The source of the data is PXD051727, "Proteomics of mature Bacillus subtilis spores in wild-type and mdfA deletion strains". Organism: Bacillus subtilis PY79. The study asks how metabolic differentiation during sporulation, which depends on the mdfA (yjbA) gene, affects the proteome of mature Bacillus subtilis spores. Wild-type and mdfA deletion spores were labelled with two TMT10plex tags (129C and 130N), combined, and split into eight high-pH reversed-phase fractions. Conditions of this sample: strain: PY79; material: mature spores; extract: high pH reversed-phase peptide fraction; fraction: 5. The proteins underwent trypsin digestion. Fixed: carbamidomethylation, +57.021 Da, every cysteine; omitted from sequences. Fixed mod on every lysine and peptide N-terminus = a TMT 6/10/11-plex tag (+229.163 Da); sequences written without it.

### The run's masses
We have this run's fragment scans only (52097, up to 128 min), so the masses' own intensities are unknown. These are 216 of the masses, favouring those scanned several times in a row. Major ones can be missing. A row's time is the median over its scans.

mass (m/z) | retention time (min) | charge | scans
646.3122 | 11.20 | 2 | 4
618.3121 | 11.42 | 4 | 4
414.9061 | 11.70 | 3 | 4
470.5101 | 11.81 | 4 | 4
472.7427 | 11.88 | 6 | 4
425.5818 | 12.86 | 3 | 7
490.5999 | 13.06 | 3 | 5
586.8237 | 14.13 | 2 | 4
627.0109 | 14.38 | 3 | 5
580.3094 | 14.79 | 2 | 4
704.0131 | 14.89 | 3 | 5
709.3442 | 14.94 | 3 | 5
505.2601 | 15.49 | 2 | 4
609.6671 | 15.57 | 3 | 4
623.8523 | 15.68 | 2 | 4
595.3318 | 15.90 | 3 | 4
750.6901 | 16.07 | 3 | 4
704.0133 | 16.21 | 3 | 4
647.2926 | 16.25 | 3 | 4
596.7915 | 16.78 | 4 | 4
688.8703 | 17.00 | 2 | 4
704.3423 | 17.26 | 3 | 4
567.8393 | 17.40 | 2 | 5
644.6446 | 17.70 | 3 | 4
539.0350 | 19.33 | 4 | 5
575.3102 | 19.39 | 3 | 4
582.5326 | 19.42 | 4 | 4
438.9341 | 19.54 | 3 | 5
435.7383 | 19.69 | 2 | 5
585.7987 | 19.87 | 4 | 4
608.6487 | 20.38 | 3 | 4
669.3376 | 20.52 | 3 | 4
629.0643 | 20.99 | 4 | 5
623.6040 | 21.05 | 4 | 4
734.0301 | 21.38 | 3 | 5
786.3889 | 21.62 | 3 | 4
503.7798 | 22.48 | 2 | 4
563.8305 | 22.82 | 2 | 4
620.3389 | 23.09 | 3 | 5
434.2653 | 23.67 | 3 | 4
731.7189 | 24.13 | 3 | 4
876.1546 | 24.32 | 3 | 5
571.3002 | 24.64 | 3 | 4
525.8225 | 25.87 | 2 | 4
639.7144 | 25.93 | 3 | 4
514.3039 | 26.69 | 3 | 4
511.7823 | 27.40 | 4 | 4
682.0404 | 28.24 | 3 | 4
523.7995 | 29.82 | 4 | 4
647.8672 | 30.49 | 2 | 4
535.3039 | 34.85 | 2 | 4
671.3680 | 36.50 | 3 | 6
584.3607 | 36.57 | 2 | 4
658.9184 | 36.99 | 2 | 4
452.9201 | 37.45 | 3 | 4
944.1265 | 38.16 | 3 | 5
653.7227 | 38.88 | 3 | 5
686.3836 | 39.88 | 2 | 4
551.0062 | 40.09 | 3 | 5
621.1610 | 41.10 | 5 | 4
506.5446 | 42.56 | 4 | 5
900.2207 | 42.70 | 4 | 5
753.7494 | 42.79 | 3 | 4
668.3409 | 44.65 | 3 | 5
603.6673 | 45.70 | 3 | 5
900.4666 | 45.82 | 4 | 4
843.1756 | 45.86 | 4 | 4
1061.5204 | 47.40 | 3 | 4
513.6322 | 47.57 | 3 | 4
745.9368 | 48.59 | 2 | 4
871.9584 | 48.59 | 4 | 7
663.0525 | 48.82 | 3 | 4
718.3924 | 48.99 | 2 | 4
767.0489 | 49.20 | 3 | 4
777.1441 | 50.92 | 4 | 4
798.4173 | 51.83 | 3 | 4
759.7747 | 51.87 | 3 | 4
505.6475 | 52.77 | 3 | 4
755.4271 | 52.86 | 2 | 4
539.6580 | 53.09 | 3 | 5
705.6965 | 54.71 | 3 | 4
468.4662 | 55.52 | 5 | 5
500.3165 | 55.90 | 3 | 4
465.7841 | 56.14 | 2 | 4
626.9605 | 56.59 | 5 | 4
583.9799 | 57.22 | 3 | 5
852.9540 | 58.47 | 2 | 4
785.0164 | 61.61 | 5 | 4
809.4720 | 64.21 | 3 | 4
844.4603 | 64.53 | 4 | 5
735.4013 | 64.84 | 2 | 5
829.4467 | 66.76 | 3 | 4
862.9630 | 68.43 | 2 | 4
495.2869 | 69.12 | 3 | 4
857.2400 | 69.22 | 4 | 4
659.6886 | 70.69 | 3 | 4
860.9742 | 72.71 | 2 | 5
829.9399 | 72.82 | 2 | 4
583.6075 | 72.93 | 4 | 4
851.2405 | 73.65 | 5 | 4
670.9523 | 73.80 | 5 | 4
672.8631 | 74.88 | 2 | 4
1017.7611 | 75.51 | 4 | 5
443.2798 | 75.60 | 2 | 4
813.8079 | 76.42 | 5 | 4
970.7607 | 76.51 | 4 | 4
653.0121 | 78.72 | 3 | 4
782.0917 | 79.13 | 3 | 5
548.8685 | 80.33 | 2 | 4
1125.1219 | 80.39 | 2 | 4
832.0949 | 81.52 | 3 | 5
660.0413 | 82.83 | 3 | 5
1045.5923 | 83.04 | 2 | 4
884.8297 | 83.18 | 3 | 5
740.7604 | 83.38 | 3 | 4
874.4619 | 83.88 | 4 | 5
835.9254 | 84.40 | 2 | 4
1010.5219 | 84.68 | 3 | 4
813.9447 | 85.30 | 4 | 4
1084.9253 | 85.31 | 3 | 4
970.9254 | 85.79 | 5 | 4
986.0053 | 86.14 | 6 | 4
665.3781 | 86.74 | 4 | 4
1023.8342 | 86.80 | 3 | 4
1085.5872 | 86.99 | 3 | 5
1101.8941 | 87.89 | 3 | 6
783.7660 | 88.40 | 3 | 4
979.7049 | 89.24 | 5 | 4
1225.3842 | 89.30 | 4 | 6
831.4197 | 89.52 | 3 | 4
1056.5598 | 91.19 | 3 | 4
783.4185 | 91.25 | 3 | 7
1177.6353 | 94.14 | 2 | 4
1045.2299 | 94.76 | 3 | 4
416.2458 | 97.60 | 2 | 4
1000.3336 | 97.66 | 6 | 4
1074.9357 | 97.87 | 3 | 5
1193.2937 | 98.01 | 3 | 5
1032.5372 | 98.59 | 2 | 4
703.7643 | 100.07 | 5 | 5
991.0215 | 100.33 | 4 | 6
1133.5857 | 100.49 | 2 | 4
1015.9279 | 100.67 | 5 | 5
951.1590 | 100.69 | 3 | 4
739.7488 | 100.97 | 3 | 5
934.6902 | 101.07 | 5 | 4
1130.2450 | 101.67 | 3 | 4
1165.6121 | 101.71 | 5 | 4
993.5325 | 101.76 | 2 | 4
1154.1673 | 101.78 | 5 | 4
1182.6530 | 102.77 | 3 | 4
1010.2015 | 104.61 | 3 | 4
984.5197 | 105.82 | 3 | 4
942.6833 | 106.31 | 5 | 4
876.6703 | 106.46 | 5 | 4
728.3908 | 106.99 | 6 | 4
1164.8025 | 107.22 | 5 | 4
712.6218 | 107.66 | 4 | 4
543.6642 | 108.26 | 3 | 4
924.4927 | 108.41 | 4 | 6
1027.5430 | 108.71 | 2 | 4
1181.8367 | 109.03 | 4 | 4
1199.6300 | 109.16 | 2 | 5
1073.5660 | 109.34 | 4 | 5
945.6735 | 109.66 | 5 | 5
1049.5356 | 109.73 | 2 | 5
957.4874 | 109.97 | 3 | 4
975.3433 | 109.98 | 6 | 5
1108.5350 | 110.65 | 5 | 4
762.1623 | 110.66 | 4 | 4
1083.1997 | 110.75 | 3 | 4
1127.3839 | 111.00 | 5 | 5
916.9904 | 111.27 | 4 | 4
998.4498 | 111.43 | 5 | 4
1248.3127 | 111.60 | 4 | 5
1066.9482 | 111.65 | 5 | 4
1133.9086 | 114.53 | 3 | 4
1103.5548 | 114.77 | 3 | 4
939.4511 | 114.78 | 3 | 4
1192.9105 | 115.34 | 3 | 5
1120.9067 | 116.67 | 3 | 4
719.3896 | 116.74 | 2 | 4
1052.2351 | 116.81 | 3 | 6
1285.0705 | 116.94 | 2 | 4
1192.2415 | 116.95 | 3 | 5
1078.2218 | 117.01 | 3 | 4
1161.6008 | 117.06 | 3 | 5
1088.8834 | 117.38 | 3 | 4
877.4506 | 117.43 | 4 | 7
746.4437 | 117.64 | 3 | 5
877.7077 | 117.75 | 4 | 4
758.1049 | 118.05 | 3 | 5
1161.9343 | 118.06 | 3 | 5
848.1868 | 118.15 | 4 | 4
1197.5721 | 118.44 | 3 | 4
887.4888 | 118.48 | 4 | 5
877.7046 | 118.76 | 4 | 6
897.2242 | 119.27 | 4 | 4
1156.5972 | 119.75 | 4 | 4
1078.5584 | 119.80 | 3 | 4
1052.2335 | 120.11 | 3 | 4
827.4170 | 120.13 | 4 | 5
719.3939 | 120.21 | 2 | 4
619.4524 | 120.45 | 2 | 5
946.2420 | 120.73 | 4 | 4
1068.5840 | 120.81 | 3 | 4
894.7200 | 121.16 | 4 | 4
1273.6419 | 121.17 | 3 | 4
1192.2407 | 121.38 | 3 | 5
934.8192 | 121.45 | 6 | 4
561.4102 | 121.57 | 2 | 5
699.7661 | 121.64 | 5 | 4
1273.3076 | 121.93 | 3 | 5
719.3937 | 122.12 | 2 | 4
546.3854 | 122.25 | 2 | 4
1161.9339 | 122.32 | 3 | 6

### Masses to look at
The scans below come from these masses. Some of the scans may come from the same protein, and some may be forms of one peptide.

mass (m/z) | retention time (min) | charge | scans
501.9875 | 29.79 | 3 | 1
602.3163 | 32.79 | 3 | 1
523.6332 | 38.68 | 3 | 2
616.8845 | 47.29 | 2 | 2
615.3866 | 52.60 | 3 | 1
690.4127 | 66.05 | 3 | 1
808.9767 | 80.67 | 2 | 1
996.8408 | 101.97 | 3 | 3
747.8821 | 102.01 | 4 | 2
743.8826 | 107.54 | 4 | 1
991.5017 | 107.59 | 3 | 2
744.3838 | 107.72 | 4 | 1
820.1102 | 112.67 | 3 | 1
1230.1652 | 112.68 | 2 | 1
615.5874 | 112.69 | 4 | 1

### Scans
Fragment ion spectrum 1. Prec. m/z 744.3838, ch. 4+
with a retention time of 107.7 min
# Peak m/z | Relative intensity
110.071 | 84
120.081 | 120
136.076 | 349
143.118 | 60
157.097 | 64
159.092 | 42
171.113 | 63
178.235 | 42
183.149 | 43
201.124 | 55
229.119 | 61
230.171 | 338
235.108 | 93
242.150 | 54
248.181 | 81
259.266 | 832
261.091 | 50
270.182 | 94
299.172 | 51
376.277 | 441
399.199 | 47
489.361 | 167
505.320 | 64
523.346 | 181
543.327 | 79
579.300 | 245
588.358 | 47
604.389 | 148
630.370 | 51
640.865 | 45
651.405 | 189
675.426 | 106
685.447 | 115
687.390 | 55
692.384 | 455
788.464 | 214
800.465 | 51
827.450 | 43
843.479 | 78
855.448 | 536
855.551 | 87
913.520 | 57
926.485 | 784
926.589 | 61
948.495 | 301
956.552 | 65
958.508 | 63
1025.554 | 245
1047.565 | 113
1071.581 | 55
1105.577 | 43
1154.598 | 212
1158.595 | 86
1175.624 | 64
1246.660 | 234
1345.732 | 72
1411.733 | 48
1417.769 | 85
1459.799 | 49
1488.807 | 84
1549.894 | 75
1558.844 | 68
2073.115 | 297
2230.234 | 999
ID: FSDLYAVEMEAAAVAQVCHQFK selected as M+2 - very strong
Peak labels:
110.071: immonium H
120.081: immonium F
136.076: immonium Y
143.118: AV-CO internal
171.113: AV internal
201.124: DL-CO internal
229.119: DL internal
230.171: cleaved tag
235.108: YA internal
242.150: AAV internal
261.091: EM internal
299.172: VAQ internal
376.277: y1
523.346: y2
579.300: b3
651.405: y3
692.384: b4
788.464: y4
827.450: a5
855.448: b5
926.485: b6
948.495: y5
1025.554: b7
1047.565: y6
1154.598: b8
1158.595: y7-NH3
1175.624: y7
1246.660: y8
1345.732: y9
1558.844: y12

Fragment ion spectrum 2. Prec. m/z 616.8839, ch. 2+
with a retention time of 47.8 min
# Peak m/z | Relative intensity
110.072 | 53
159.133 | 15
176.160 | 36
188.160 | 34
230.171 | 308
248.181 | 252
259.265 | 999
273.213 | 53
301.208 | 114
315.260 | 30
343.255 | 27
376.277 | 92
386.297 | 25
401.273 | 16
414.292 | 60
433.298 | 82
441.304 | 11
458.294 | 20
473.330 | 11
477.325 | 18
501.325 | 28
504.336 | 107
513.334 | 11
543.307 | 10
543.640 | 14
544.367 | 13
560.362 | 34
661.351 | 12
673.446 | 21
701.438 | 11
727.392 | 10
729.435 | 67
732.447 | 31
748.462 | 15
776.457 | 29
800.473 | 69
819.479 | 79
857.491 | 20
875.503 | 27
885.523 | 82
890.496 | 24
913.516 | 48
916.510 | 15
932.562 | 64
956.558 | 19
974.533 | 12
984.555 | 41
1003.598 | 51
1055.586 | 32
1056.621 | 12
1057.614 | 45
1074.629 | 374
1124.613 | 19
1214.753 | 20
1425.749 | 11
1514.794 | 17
ID: ALSDIAGK - very strong
Peak labels:
230.171: cleaved tag
273.213: a1
301.208: b1
376.277: y1
386.297: a2
414.292: b2
433.298: y2
473.330: a3
501.325: b3
504.336: y3
701.438: a5
729.435: b5
732.447: y5
800.473: b6
819.479: y6
857.491: b7
932.562: y7

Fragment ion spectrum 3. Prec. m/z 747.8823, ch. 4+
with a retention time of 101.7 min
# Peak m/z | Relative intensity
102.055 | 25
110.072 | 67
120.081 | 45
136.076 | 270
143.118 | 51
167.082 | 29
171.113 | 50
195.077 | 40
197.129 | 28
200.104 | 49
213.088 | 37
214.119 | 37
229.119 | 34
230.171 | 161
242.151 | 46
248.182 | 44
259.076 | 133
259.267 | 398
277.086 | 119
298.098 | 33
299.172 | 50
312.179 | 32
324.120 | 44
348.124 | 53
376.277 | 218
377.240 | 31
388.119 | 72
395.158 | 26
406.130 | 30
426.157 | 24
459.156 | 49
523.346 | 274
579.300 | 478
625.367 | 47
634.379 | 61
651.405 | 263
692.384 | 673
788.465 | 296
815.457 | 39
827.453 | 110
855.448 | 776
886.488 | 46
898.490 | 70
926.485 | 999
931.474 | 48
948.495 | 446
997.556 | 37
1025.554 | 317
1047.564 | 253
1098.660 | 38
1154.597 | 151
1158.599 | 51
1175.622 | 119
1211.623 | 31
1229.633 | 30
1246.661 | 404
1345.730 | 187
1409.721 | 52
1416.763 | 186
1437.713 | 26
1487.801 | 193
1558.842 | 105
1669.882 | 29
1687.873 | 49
ID: FSDLYAVEM(+15.99)EAAAVAQVCHQFK - very strong
Peak labels:
102.055: immonium E
110.072: immonium H
120.081: immonium F
136.076: immonium Y
143.118: AV-CO internal
171.113: AV internal
200.104: AQ internal
214.119: AAA internal
229.119: DL internal
230.171: cleaved tag
242.151: AAV internal
259.076: EM(+15.99)-H2O internal
277.086: EM(+15.99) internal
298.098: CH internal
299.172: VAQ internal
348.124: M(+15.99)EA internal
376.277: y1
377.240: b1
388.119: EM(+15.99)E-H2O internal
406.130: EM(+15.99)E internal
426.157: CHQ internal
523.346: y2
579.300: b3
634.379: y3-NH3
651.405: y3
692.384: b4
788.465: y4
827.453: a5
855.448: b5
898.490: a6
926.485: b6
931.474: y5-NH3
948.495: y5
997.556: a7
1025.554: b7
1047.564: y6
1154.597: b8
1158.599: y7-NH3
1175.622: y7
1229.633: y8-NH3
1246.661: y8
1345.730: y9
1416.763: y10
1437.713: b11-CH4SO
1487.801: y11
1558.842: y12
1669.882: y13-H2O
1687.873: y13

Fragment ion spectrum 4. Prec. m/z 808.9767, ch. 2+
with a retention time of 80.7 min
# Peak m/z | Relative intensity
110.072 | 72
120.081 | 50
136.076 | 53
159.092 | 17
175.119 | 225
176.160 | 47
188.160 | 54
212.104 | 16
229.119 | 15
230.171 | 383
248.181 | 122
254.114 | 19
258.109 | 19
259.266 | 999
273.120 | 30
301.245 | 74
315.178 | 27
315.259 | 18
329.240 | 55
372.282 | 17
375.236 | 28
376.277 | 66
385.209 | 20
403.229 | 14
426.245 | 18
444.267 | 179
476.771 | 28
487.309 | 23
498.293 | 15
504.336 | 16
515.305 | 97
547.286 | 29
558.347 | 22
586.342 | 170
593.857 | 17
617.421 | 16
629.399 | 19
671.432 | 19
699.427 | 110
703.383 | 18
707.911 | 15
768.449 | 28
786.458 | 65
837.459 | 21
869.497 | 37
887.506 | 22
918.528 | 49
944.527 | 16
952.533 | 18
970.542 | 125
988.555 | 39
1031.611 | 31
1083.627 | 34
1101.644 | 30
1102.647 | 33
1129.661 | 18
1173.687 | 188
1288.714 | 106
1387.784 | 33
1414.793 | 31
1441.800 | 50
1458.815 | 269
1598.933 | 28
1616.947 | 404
ID: VN(+0.98)AAISTTLLLDR - very strong
Peak labels:
175.119: y1
230.171: cleaved tag
258.109: N(+0.98)AA internal
273.120: y2-NH3
301.245: a1
329.240: b1
403.229: y3
444.267: b2
487.309: a3
515.305: b3
558.347: a4
586.342: b4
629.399: y5
671.432: a5
699.427: b5
768.449: b6-H2O
786.458: b6
869.497: b7-H2O
887.506: b7
918.528: y8
970.542: b8-H2O
988.555: b8
1031.611: y9
1083.627: b9-H2O
1101.644: b9
1102.647: y10
1173.687: y11
1288.714: y12
1616.947: precursor

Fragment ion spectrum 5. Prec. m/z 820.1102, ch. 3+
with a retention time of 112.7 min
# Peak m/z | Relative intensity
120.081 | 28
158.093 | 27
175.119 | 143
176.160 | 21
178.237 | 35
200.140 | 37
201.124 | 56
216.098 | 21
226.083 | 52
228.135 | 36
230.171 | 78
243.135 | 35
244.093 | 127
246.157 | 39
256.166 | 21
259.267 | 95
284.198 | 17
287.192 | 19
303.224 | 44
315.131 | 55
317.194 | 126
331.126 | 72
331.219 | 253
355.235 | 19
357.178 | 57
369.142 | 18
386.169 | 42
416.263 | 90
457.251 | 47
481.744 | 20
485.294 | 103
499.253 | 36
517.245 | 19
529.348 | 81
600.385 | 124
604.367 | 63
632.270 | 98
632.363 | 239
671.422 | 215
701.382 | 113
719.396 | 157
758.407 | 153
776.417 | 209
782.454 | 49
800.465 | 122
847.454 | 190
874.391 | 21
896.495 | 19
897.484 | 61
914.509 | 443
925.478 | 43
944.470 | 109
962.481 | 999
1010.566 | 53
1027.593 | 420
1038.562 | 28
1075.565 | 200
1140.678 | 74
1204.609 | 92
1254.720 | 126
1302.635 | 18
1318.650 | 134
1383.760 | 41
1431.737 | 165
ID: TPGFSGADLENLLNEAALVAAR - very strong
Peak labels:
120.081: immonium F
158.093: y1-NH3
175.119: y1
200.140: NL-CO internal
216.098: SGA internal
226.083: EN-H2O internal
228.135: NL internal
230.171: cleaved tag
243.135: LE internal
244.093: EN internal
246.157: y2
256.166: AAL internal
284.198: ALV internal
303.224: a1
315.131: NEA internal
317.194: y3
331.126: SGAD internal
331.219: b1
355.235: AALV internal
357.178: LEN internal
386.169: NEAA internal
416.263: y4
485.294: b3
517.245: PGFSGA internal
529.348: y5
600.385: y6
604.367: a4
632.363: b4
671.422: y7
701.382: b5-H2O
719.396: b5
758.407: b6-H2O
776.417: b6
782.454: y8-H2O
800.465: y8
847.454: b7
896.495: y9-H2O
897.484: y9-NH3
914.509: y9
944.470: b8-H2O
962.481: b8
1010.566: y10-NH3
1027.593: y10
1075.565: b9
1140.678: y11
1204.609: b10
1254.720: y12
1318.650: b11
1383.760: y13
1431.737: b12

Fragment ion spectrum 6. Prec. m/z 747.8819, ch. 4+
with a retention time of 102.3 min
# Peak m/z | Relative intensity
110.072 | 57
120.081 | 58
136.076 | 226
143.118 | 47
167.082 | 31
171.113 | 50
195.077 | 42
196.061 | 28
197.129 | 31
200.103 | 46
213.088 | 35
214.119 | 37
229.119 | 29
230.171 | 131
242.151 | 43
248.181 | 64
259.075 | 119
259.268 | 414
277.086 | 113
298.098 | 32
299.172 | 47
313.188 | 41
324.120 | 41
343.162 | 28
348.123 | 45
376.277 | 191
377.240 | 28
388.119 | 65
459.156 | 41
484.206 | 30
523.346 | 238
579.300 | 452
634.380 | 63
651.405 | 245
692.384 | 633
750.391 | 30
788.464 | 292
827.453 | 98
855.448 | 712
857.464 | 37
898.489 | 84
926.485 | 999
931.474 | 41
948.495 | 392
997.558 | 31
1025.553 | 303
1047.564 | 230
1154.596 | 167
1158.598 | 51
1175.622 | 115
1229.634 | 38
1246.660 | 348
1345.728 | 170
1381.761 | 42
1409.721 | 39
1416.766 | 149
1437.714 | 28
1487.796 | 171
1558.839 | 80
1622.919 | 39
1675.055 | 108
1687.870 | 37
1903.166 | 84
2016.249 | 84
Same precursor as scan 3. The peaks in common include scan 3's y6, y7, y8, y9, y10, y11, y12 and y13.
ID: FSDLYAVEM(+15.99)EAAAVAQVCHQFK - very strong
Peak labels:
110.072: immonium H
120.081: immonium F
136.076: immonium Y
143.118: AV-CO internal
171.113: AV internal
200.103: AQ internal
214.119: AAA internal
229.119: DL internal
230.171: cleaved tag
242.151: AAV internal
259.075: EM(+15.99)-H2O internal
277.086: EM(+15.99) internal
298.098: CH internal
299.172: VAQ internal
313.188: AAAV internal
343.162: EAAA internal
348.123: M(+15.99)EA internal
376.277: y1
377.240: b1
523.346: y2
579.300: b3
634.380: y3-NH3
651.405: y3
692.384: b4
788.464: y4
827.453: a5
855.448: b5
898.489: a6
926.485: b6
931.474: y5-NH3
948.495: y5
997.558: a7
1025.553: b7
1047.564: y6
1154.596: b8
1158.598: y7-NH3
1175.622: y7
1229.634: y8-NH3
1246.660: y8
1345.728: y9
1416.766: y10
1437.714: b11-CH4SO
1487.796: y11
1558.839: y12
1687.870: y13

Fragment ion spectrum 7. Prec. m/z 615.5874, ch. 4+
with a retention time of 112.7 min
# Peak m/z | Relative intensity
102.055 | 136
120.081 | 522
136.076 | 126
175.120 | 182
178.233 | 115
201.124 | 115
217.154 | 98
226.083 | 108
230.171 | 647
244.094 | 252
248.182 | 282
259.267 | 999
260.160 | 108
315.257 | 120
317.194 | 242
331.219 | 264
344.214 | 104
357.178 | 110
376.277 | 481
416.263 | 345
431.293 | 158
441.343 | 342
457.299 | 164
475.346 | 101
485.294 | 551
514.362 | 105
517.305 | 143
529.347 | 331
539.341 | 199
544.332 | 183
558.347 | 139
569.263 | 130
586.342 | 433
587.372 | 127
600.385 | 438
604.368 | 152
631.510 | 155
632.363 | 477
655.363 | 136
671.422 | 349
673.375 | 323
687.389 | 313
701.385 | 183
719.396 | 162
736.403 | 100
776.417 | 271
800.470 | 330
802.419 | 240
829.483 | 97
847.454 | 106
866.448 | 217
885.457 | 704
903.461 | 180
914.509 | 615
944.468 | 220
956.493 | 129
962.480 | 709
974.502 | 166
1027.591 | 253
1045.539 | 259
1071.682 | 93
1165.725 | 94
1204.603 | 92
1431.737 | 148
ID: TPGFSGADLENLLNEAALVAAR selected as M+1 - very strong
Peak labels:
102.055: immonium E
120.081: immonium F
175.120: y1
226.083: EN-H2O internal
230.171: cleaved tag
244.094: EN internal
317.194: y3
331.219: b1
357.178: LEN internal
416.263: y4
457.299: a3
485.294: b3
529.347: y5
600.385: y6
604.368: a4
632.363: b4
671.422: y7
701.385: b5-H2O
719.396: b5
776.417: b6
800.470: y8
847.454: b7
914.509: y9
944.468: b8-H2O
962.480: b8
1027.591: y10
1204.603: b10
1431.737: b12

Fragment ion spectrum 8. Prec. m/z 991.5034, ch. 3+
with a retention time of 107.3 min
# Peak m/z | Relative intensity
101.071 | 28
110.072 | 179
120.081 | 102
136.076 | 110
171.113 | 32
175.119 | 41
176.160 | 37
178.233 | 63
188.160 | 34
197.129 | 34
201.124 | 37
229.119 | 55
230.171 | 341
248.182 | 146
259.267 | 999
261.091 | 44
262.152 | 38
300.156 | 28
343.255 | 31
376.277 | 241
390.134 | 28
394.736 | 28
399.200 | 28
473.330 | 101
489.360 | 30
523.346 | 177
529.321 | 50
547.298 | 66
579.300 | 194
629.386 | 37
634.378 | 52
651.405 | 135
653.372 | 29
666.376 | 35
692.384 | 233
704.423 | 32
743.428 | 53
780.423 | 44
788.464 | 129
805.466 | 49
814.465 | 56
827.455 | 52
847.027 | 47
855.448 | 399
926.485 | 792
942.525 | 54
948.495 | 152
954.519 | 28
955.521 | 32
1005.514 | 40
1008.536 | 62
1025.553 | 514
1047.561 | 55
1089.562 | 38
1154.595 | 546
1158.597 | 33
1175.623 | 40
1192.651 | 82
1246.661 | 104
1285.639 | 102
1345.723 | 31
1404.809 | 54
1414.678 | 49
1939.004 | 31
Compared with scan 6, the neutral mass is about 16.01 Da lighter. Shared peaks include that scan's y2, y3, y4, y5, y6, y7, y8 and y9.
ID: FSDLYAVEMEAAAVAQVCHQFK - very strong
Peak labels:
101.071: immonium Q
110.072: immonium H
120.081: immonium F
136.076: immonium Y
171.113: AV internal
201.124: DL-CO internal
229.119: DL internal
230.171: cleaved tag
261.091: EM internal
300.156: AVE internal
376.277: y1
390.134: EME internal
394.736: y4++
523.346: y2
579.300: b3
634.378: y3-NH3
651.405: y3
692.384: b4
788.464: y4
827.455: a5
855.448: b5
926.485: b6
948.495: y5
1025.553: b7
1047.561: y6
1154.595: b8
1158.597: y7-NH3
1175.623: y7
1246.661: y8
1285.639: b9
1345.723: y9
1414.678: b10

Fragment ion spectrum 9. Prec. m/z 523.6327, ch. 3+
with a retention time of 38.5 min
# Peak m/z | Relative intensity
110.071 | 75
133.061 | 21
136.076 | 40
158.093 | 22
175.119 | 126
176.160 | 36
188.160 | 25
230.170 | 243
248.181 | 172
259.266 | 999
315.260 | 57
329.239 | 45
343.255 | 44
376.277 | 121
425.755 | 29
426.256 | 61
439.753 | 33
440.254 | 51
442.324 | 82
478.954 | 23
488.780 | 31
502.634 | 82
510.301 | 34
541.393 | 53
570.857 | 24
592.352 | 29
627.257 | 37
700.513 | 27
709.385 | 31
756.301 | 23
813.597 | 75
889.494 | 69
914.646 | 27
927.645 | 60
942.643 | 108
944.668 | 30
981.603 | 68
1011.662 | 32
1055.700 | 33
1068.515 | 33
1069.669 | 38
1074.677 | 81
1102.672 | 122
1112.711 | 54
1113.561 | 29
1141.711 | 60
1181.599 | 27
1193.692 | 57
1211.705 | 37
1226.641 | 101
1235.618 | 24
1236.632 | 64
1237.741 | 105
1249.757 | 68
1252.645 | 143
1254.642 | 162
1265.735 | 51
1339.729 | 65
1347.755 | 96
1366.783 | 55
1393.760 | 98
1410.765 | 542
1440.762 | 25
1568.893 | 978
ID: IIKECYER - strong
Peak labels:
136.076: immonium Y
158.093: y1-NH3
175.119: y1
230.170: cleaved tag
315.260: a1
343.255: b1
627.257: y4
756.301: y5
813.597: b3
914.646: a4
942.643: b4
1074.677: a5
1102.672: b5
1113.561: y6
1226.641: y7
1237.741: a6
1265.735: b6
1568.893: precursor

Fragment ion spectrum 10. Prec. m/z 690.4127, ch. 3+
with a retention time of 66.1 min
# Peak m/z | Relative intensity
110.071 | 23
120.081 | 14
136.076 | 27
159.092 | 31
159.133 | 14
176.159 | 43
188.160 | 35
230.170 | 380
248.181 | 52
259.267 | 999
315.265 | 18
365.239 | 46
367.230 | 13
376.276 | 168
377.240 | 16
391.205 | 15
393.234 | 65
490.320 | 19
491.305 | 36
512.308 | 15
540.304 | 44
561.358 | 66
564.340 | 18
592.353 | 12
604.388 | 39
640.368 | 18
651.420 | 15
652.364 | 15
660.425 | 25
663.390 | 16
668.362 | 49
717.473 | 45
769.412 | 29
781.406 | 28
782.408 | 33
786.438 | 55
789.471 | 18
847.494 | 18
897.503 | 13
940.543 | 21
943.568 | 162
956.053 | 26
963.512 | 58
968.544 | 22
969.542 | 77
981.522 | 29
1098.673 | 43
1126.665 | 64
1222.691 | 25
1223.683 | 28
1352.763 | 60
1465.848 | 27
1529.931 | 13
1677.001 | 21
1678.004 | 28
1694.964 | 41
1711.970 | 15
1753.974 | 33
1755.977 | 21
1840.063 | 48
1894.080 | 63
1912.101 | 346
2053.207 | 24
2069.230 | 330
ID: YFQTKPELLDK - very strong
Peak labels:
120.081: immonium F
136.076: immonium Y
230.170: cleaved tag
365.239: a1
376.276: y1
393.234: b1
491.305: y2
512.308: a2
540.304: b2
604.388: y3
640.368: a3
668.362: b3
717.473: y4
769.412: b4
943.568: y6
1098.673: a5
1126.665: b5
1352.763: b7
1465.848: b8
1529.931: y9
1677.001: y10
1678.004: y10 13C
2069.230: precursor

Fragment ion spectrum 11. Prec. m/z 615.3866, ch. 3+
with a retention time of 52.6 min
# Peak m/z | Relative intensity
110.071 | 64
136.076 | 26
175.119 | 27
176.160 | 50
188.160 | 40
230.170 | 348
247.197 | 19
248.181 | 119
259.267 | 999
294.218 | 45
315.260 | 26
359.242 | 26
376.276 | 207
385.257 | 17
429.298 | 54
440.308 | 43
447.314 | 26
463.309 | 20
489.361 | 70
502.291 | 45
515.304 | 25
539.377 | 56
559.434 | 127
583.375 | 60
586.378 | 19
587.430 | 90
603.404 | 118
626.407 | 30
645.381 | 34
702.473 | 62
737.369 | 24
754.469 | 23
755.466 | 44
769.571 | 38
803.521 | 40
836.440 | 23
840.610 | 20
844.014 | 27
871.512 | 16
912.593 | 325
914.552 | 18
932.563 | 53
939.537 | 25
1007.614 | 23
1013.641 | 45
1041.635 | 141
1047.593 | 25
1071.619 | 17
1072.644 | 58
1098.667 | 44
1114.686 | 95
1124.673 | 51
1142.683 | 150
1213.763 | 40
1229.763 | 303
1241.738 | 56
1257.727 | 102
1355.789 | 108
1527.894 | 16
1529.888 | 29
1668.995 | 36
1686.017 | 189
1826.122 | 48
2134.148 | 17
ID: KPLDETVNLK - very strong
Peak labels:
230.170: cleaved tag
294.218: b1++
376.276: y1
489.361: y2
559.434: a1
586.378: y3-NH3
587.430: b1
603.404: y3
702.473: y4
769.571: a3
803.521: y5
912.593: b4
914.552: y6-H2O
932.563: y6
1013.641: a5
1041.635: b5
1047.593: y7
1114.686: a6
1124.673: b6-H2O
1142.683: b6
1257.727: y9
1355.789: b8

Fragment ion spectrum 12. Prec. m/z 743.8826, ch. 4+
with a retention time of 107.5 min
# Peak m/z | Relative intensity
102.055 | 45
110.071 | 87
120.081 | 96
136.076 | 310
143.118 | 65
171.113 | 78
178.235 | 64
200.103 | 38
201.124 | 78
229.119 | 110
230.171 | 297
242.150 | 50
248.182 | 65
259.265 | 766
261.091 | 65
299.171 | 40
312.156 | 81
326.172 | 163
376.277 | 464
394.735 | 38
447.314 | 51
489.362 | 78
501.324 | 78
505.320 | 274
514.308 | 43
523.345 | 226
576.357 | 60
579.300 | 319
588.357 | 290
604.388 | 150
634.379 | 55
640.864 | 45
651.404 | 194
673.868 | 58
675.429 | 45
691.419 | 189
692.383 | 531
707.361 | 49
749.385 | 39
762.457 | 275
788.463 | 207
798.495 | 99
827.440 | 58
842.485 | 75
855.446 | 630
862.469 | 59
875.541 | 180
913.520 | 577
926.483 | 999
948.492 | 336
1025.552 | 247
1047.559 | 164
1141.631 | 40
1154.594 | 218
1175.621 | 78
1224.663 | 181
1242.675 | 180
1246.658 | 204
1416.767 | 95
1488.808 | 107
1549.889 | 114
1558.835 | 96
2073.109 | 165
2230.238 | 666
The same neutral mass as scan 8, in a different charge state and at about the same time. Shared peaks include that scan's y2, y3, y4, y4++, y5, y6, y7 and y8.
ID: FSDLYAVEMEAAAVAQVCHQFK - very strong
Peak labels:
102.055: immonium E
110.071: immonium H
120.081: immonium F
136.076: immonium Y
143.118: AV-CO internal
171.113: AV internal
200.103: AQ internal
201.124: DL-CO internal
229.119: DL internal
230.171: cleaved tag
242.150: AAV internal
261.091: EM internal
299.171: VAQ internal
376.277: y1
394.735: y4++
523.345: y2
579.300: b3
634.379: y3-NH3
651.404: y3
692.383: b4
788.463: y4
855.446: b5
926.483: b6
948.492: y5
1025.552: b7
1047.559: y6
1154.594: b8
1175.621: y7
1246.658: y8
1416.767: y10
1558.835: y12

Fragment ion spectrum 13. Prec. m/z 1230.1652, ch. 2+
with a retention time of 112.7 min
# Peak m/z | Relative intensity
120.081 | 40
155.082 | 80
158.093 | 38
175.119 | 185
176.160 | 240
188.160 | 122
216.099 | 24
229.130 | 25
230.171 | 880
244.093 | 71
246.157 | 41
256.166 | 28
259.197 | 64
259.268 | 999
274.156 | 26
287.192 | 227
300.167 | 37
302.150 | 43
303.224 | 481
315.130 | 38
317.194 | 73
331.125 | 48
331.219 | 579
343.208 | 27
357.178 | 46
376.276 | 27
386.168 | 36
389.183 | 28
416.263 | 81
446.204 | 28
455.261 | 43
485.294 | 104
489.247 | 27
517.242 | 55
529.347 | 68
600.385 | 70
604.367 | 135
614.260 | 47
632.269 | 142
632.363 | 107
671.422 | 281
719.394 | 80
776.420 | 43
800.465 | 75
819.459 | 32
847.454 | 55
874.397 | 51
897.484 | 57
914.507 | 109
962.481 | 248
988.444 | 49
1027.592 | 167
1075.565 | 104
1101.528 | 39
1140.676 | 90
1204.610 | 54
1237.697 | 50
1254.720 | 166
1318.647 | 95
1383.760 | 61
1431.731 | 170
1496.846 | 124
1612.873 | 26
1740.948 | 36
ID: TPGFSGADLENLLNEAALVAAR selected as M+1 - very strong
Peak labels:
120.081: immonium F
155.082: PG internal
158.093: y1-NH3
175.119: y1
216.099: SGA internal
229.130: y2-NH3
230.171: cleaved tag
244.093: EN internal
246.157: y2
256.166: AAL internal
300.167: y3-NH3
302.150: PGF internal
303.224: a1
315.130: NEA internal
317.194: y3
331.125: SGAD internal
331.219: b1
357.178: LEN internal
386.168: NEAA internal
389.183: PGFS internal
416.263: y4
446.204: PGFSG internal
455.261: NLLN internal
485.294: b3
517.242: PGFSGA internal
529.347: y5
600.385: y6
604.367: a4
632.363: b4
671.422: y7
719.394: b5
776.420: b6
800.465: y8
819.459: a7
847.454: b7
897.484: y9-NH3
914.507: y9
962.481: b8
1027.592: y10
1075.565: b9
1140.676: y11
1204.610: b10
1237.697: y12-NH3
1254.720: y12
1318.647: b11
1383.760: y13
1431.731: b12
1496.846: y14

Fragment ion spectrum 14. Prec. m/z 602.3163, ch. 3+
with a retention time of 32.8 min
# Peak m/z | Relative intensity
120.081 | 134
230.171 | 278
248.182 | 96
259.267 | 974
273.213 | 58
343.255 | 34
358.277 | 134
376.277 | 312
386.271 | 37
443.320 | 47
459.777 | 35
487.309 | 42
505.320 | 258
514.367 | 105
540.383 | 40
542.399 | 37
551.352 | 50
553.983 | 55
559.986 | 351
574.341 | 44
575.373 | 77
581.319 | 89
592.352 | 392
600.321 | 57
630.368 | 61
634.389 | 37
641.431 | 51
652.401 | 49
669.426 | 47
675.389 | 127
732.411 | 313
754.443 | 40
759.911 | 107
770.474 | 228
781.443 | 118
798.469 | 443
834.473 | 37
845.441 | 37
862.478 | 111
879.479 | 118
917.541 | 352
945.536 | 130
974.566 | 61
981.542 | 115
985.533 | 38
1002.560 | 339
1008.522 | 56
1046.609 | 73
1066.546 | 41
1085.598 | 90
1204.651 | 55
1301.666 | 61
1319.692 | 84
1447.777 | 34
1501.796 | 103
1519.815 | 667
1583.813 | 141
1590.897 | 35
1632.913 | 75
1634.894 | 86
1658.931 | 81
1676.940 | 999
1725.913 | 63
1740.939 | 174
ID: RM(+15.99)VTEFGM(+15.99)SEK - very strong
Peak labels:
120.081: immonium F
230.171: cleaved tag
358.277: a1
376.277: y1
386.271: b1
487.309: y2-H2O
505.320: y2
574.341: y3-H2O
592.352: y3
669.426: b4-CH4SO
675.389: y4-CH4SO
732.411: y5-CH4SO
798.469: b5-CH4SO
845.441: b5-NH3
879.479: y6-CH4SO
945.536: b6-CH4SO
1002.560: b7-CH4SO
1008.522: y7-CH4SO

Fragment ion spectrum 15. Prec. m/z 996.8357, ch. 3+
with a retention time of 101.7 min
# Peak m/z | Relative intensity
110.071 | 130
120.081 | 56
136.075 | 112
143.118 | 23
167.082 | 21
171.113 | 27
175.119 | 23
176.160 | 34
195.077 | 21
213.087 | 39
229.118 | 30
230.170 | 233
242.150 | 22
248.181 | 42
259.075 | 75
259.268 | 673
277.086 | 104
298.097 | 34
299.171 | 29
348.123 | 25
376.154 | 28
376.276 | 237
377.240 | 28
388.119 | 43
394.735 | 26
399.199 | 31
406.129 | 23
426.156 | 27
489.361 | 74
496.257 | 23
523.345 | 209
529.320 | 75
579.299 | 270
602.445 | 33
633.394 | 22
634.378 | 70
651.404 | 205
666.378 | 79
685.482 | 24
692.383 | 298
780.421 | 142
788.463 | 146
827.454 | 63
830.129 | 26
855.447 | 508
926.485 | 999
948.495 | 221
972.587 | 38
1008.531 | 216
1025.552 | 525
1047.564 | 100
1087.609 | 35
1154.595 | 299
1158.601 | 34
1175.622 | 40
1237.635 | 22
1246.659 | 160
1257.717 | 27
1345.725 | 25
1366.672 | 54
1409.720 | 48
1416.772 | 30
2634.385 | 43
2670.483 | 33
Same neutral mass as scan 6, at another charge. Recurring here: that scan's y3, y4, y5, y6, y7, y8, y9 and y10.
ID: FSDLYAVEM(+15.99)EAAAVAQVCHQFK - very strong
Peak labels:
110.071: immonium H
120.081: immonium F
136.075: immonium Y
143.118: AV-CO internal
171.113: AV internal
229.118: DL internal
230.170: cleaved tag
242.150: AAV internal
259.075: EM(+15.99)-H2O internal
277.086: EM(+15.99) internal
298.097: CH internal
299.171: VAQ internal
348.123: M(+15.99)EA internal
376.154: VEM(+15.99) internal
376.276: y1
377.240: b1
388.119: EM(+15.99)E-H2O internal
394.735: y4++
406.129: EM(+15.99)E internal
426.156: CHQ internal
523.345: y2
579.299: b3
633.394: y3-H2O
634.378: y3-NH3
651.404: y3
692.383: b4
788.463: y4
827.454: a5
855.447: b5
926.485: b6
948.495: y5
1025.552: b7
1047.564: y6
1154.595: b8
1158.601: y7-NH3
1175.622: y7
1237.635: b9-CH4SO
1246.659: y8
1345.725: y9
1366.672: b10-CH4SO
1416.772: y10

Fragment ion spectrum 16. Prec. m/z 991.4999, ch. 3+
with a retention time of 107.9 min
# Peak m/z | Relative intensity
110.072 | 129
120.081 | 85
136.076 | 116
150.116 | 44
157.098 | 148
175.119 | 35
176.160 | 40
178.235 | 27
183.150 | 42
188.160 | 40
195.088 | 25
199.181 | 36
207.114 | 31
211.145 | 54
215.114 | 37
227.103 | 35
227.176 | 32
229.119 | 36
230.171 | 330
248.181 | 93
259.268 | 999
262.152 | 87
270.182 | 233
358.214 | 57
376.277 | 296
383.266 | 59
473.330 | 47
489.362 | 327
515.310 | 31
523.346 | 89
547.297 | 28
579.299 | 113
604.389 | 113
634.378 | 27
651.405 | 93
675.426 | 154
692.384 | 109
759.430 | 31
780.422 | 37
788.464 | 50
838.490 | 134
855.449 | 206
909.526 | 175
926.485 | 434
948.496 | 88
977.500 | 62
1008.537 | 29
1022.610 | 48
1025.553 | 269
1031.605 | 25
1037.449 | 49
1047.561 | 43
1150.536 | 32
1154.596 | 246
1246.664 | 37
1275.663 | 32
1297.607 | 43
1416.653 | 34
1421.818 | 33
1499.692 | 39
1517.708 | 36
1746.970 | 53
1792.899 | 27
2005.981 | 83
The same precursor as scan 8. Recurring here: that scan's b8, y1, y2, y3, y4, y5, y6 and y8.
ID: FSDLYAVEMEAAAVAQVCHQFK - strong
Peak labels:
110.072: immonium H
120.081: immonium F
136.076: immonium Y
230.171: cleaved tag
376.277: y1
523.346: y2
579.299: b3
634.378: y3-NH3
651.405: y3
692.384: b4
788.464: y4
855.449: b5
926.485: b6
948.496: y5
1025.553: b7
1047.561: y6
1154.596: b8
1246.664: y8

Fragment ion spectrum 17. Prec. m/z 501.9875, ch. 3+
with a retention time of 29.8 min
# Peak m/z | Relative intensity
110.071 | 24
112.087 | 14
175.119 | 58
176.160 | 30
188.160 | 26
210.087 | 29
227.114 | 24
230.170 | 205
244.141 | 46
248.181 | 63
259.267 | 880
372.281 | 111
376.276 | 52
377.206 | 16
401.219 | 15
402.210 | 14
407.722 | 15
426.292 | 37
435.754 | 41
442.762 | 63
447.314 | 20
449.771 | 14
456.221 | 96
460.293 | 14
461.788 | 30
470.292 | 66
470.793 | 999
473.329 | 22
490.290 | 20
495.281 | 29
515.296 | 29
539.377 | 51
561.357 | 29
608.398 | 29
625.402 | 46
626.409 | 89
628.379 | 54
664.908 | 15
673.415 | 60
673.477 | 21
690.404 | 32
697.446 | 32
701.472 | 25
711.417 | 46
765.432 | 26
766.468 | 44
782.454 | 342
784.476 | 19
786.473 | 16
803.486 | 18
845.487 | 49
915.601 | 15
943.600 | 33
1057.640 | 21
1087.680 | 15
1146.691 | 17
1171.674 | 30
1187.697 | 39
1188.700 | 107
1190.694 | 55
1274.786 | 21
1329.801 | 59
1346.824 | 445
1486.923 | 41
ID: NKLENAK - strong
Peak labels:
230.170: cleaved tag
376.276: y1
447.314: y2
561.357: y3
673.477: a2
690.404: y4
701.472: b2
803.486: y5
915.601: a4
943.600: b4
1057.640: b5

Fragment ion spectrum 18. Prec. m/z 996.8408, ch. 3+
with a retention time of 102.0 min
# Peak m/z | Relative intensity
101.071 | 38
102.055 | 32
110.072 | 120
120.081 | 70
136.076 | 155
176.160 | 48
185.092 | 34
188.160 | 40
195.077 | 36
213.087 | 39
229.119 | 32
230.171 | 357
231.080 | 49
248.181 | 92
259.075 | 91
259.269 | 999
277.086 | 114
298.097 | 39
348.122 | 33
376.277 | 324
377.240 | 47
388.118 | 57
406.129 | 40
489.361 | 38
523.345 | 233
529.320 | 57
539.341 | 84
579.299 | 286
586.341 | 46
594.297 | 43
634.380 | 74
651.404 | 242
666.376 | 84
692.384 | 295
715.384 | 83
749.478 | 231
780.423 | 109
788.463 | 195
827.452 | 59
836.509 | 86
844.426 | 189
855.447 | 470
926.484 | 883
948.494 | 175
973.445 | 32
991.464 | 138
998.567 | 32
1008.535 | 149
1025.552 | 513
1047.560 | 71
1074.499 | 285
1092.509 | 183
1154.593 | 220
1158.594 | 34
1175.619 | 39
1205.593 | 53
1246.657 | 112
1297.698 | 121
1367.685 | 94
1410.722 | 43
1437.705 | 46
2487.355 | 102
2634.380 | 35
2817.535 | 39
Same neutral mass as scan 3, in a different charge state and at about the same time. The peaks in common include scan 3's y1, y2, y3, y4, y5, y6, y7 and y8.
ID: FSDLYAVEM(+15.99)EAAAVAQVCHQFK - very strong
Peak labels:
101.071: immonium Q
102.055: immonium E
110.072: immonium H
120.081: immonium F
136.076: immonium Y
229.119: DL internal
230.171: cleaved tag
259.075: EM(+15.99)-H2O internal
277.086: EM(+15.99) internal
298.097: CH internal
348.122: M(+15.99)EA internal
376.277: y1
377.240: b1
388.118: EM(+15.99)E-H2O internal
406.129: EM(+15.99)E internal
523.345: y2
579.299: b3
634.380: y3-NH3
651.404: y3
692.384: b4
788.463: y4
827.452: a5
855.447: b5
926.484: b6
948.494: y5
1025.552: b7
1047.560: y6
1154.593: b8
1158.594: y7-NH3
1175.619: y7
1246.657: y8
1437.705: b11-CH4SO

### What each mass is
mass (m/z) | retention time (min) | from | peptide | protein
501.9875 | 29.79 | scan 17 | NKLENAK | mtnN
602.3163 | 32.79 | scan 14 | RM(+15.99)VTEFGM(+15.99)SEK | ftsH
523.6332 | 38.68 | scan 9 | IIKECYER | ftsH
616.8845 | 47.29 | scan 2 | ALSDIAGK | mtnN
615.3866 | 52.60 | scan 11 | KPLDETVNLK | ftsH
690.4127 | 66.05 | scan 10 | YFQTKPELLDK | ftsH
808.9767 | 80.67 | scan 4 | VN(+0.98)AAISTTLLLDR | mtnN
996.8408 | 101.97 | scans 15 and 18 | FSDLYAVEM(+15.99)EAAAVAQVCHQFK | mtnN
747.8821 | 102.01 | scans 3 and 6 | FSDLYAVEM(+15.99)EAAAVAQVCHQFK | mtnN
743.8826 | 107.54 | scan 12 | FSDLYAVEMEAAAVAQVCHQFK | mtnN
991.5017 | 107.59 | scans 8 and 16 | FSDLYAVEMEAAAVAQVCHQFK | mtnN
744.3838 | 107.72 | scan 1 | FSDLYAVEMEAAAVAQVCHQFK selected as M+2 | mtnN
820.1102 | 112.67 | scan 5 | TPGFSGADLENLLNEAALVAAR | ftsH
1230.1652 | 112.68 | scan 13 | TPGFSGADLENLLNEAALVAAR selected as M+1 | ftsH
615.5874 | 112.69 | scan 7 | TPGFSGADLENLLNEAALVAAR selected as M+1 | ftsH

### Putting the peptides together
- Scans 1, 2, 3, 4, 6, 8, 12, 15, 16, 17 and 18: 4 peptides of 5'-methylthioadenosine/S-adenosylhomocysteine nucleosidase (mtnN, O32028). These scans cover residues 18-24, 53-65, 166-187 and 195-202 of its 231 residues.
- Scans 5, 7, 9, 10, 11, 13 and 14: 5 peptides of ATP-dependent zinc metalloprotease FtsH (ftsH, P37476). These scans cover residues 347-356, 362-383, 464-474, 509-519 and 560-567 of its 637 residues.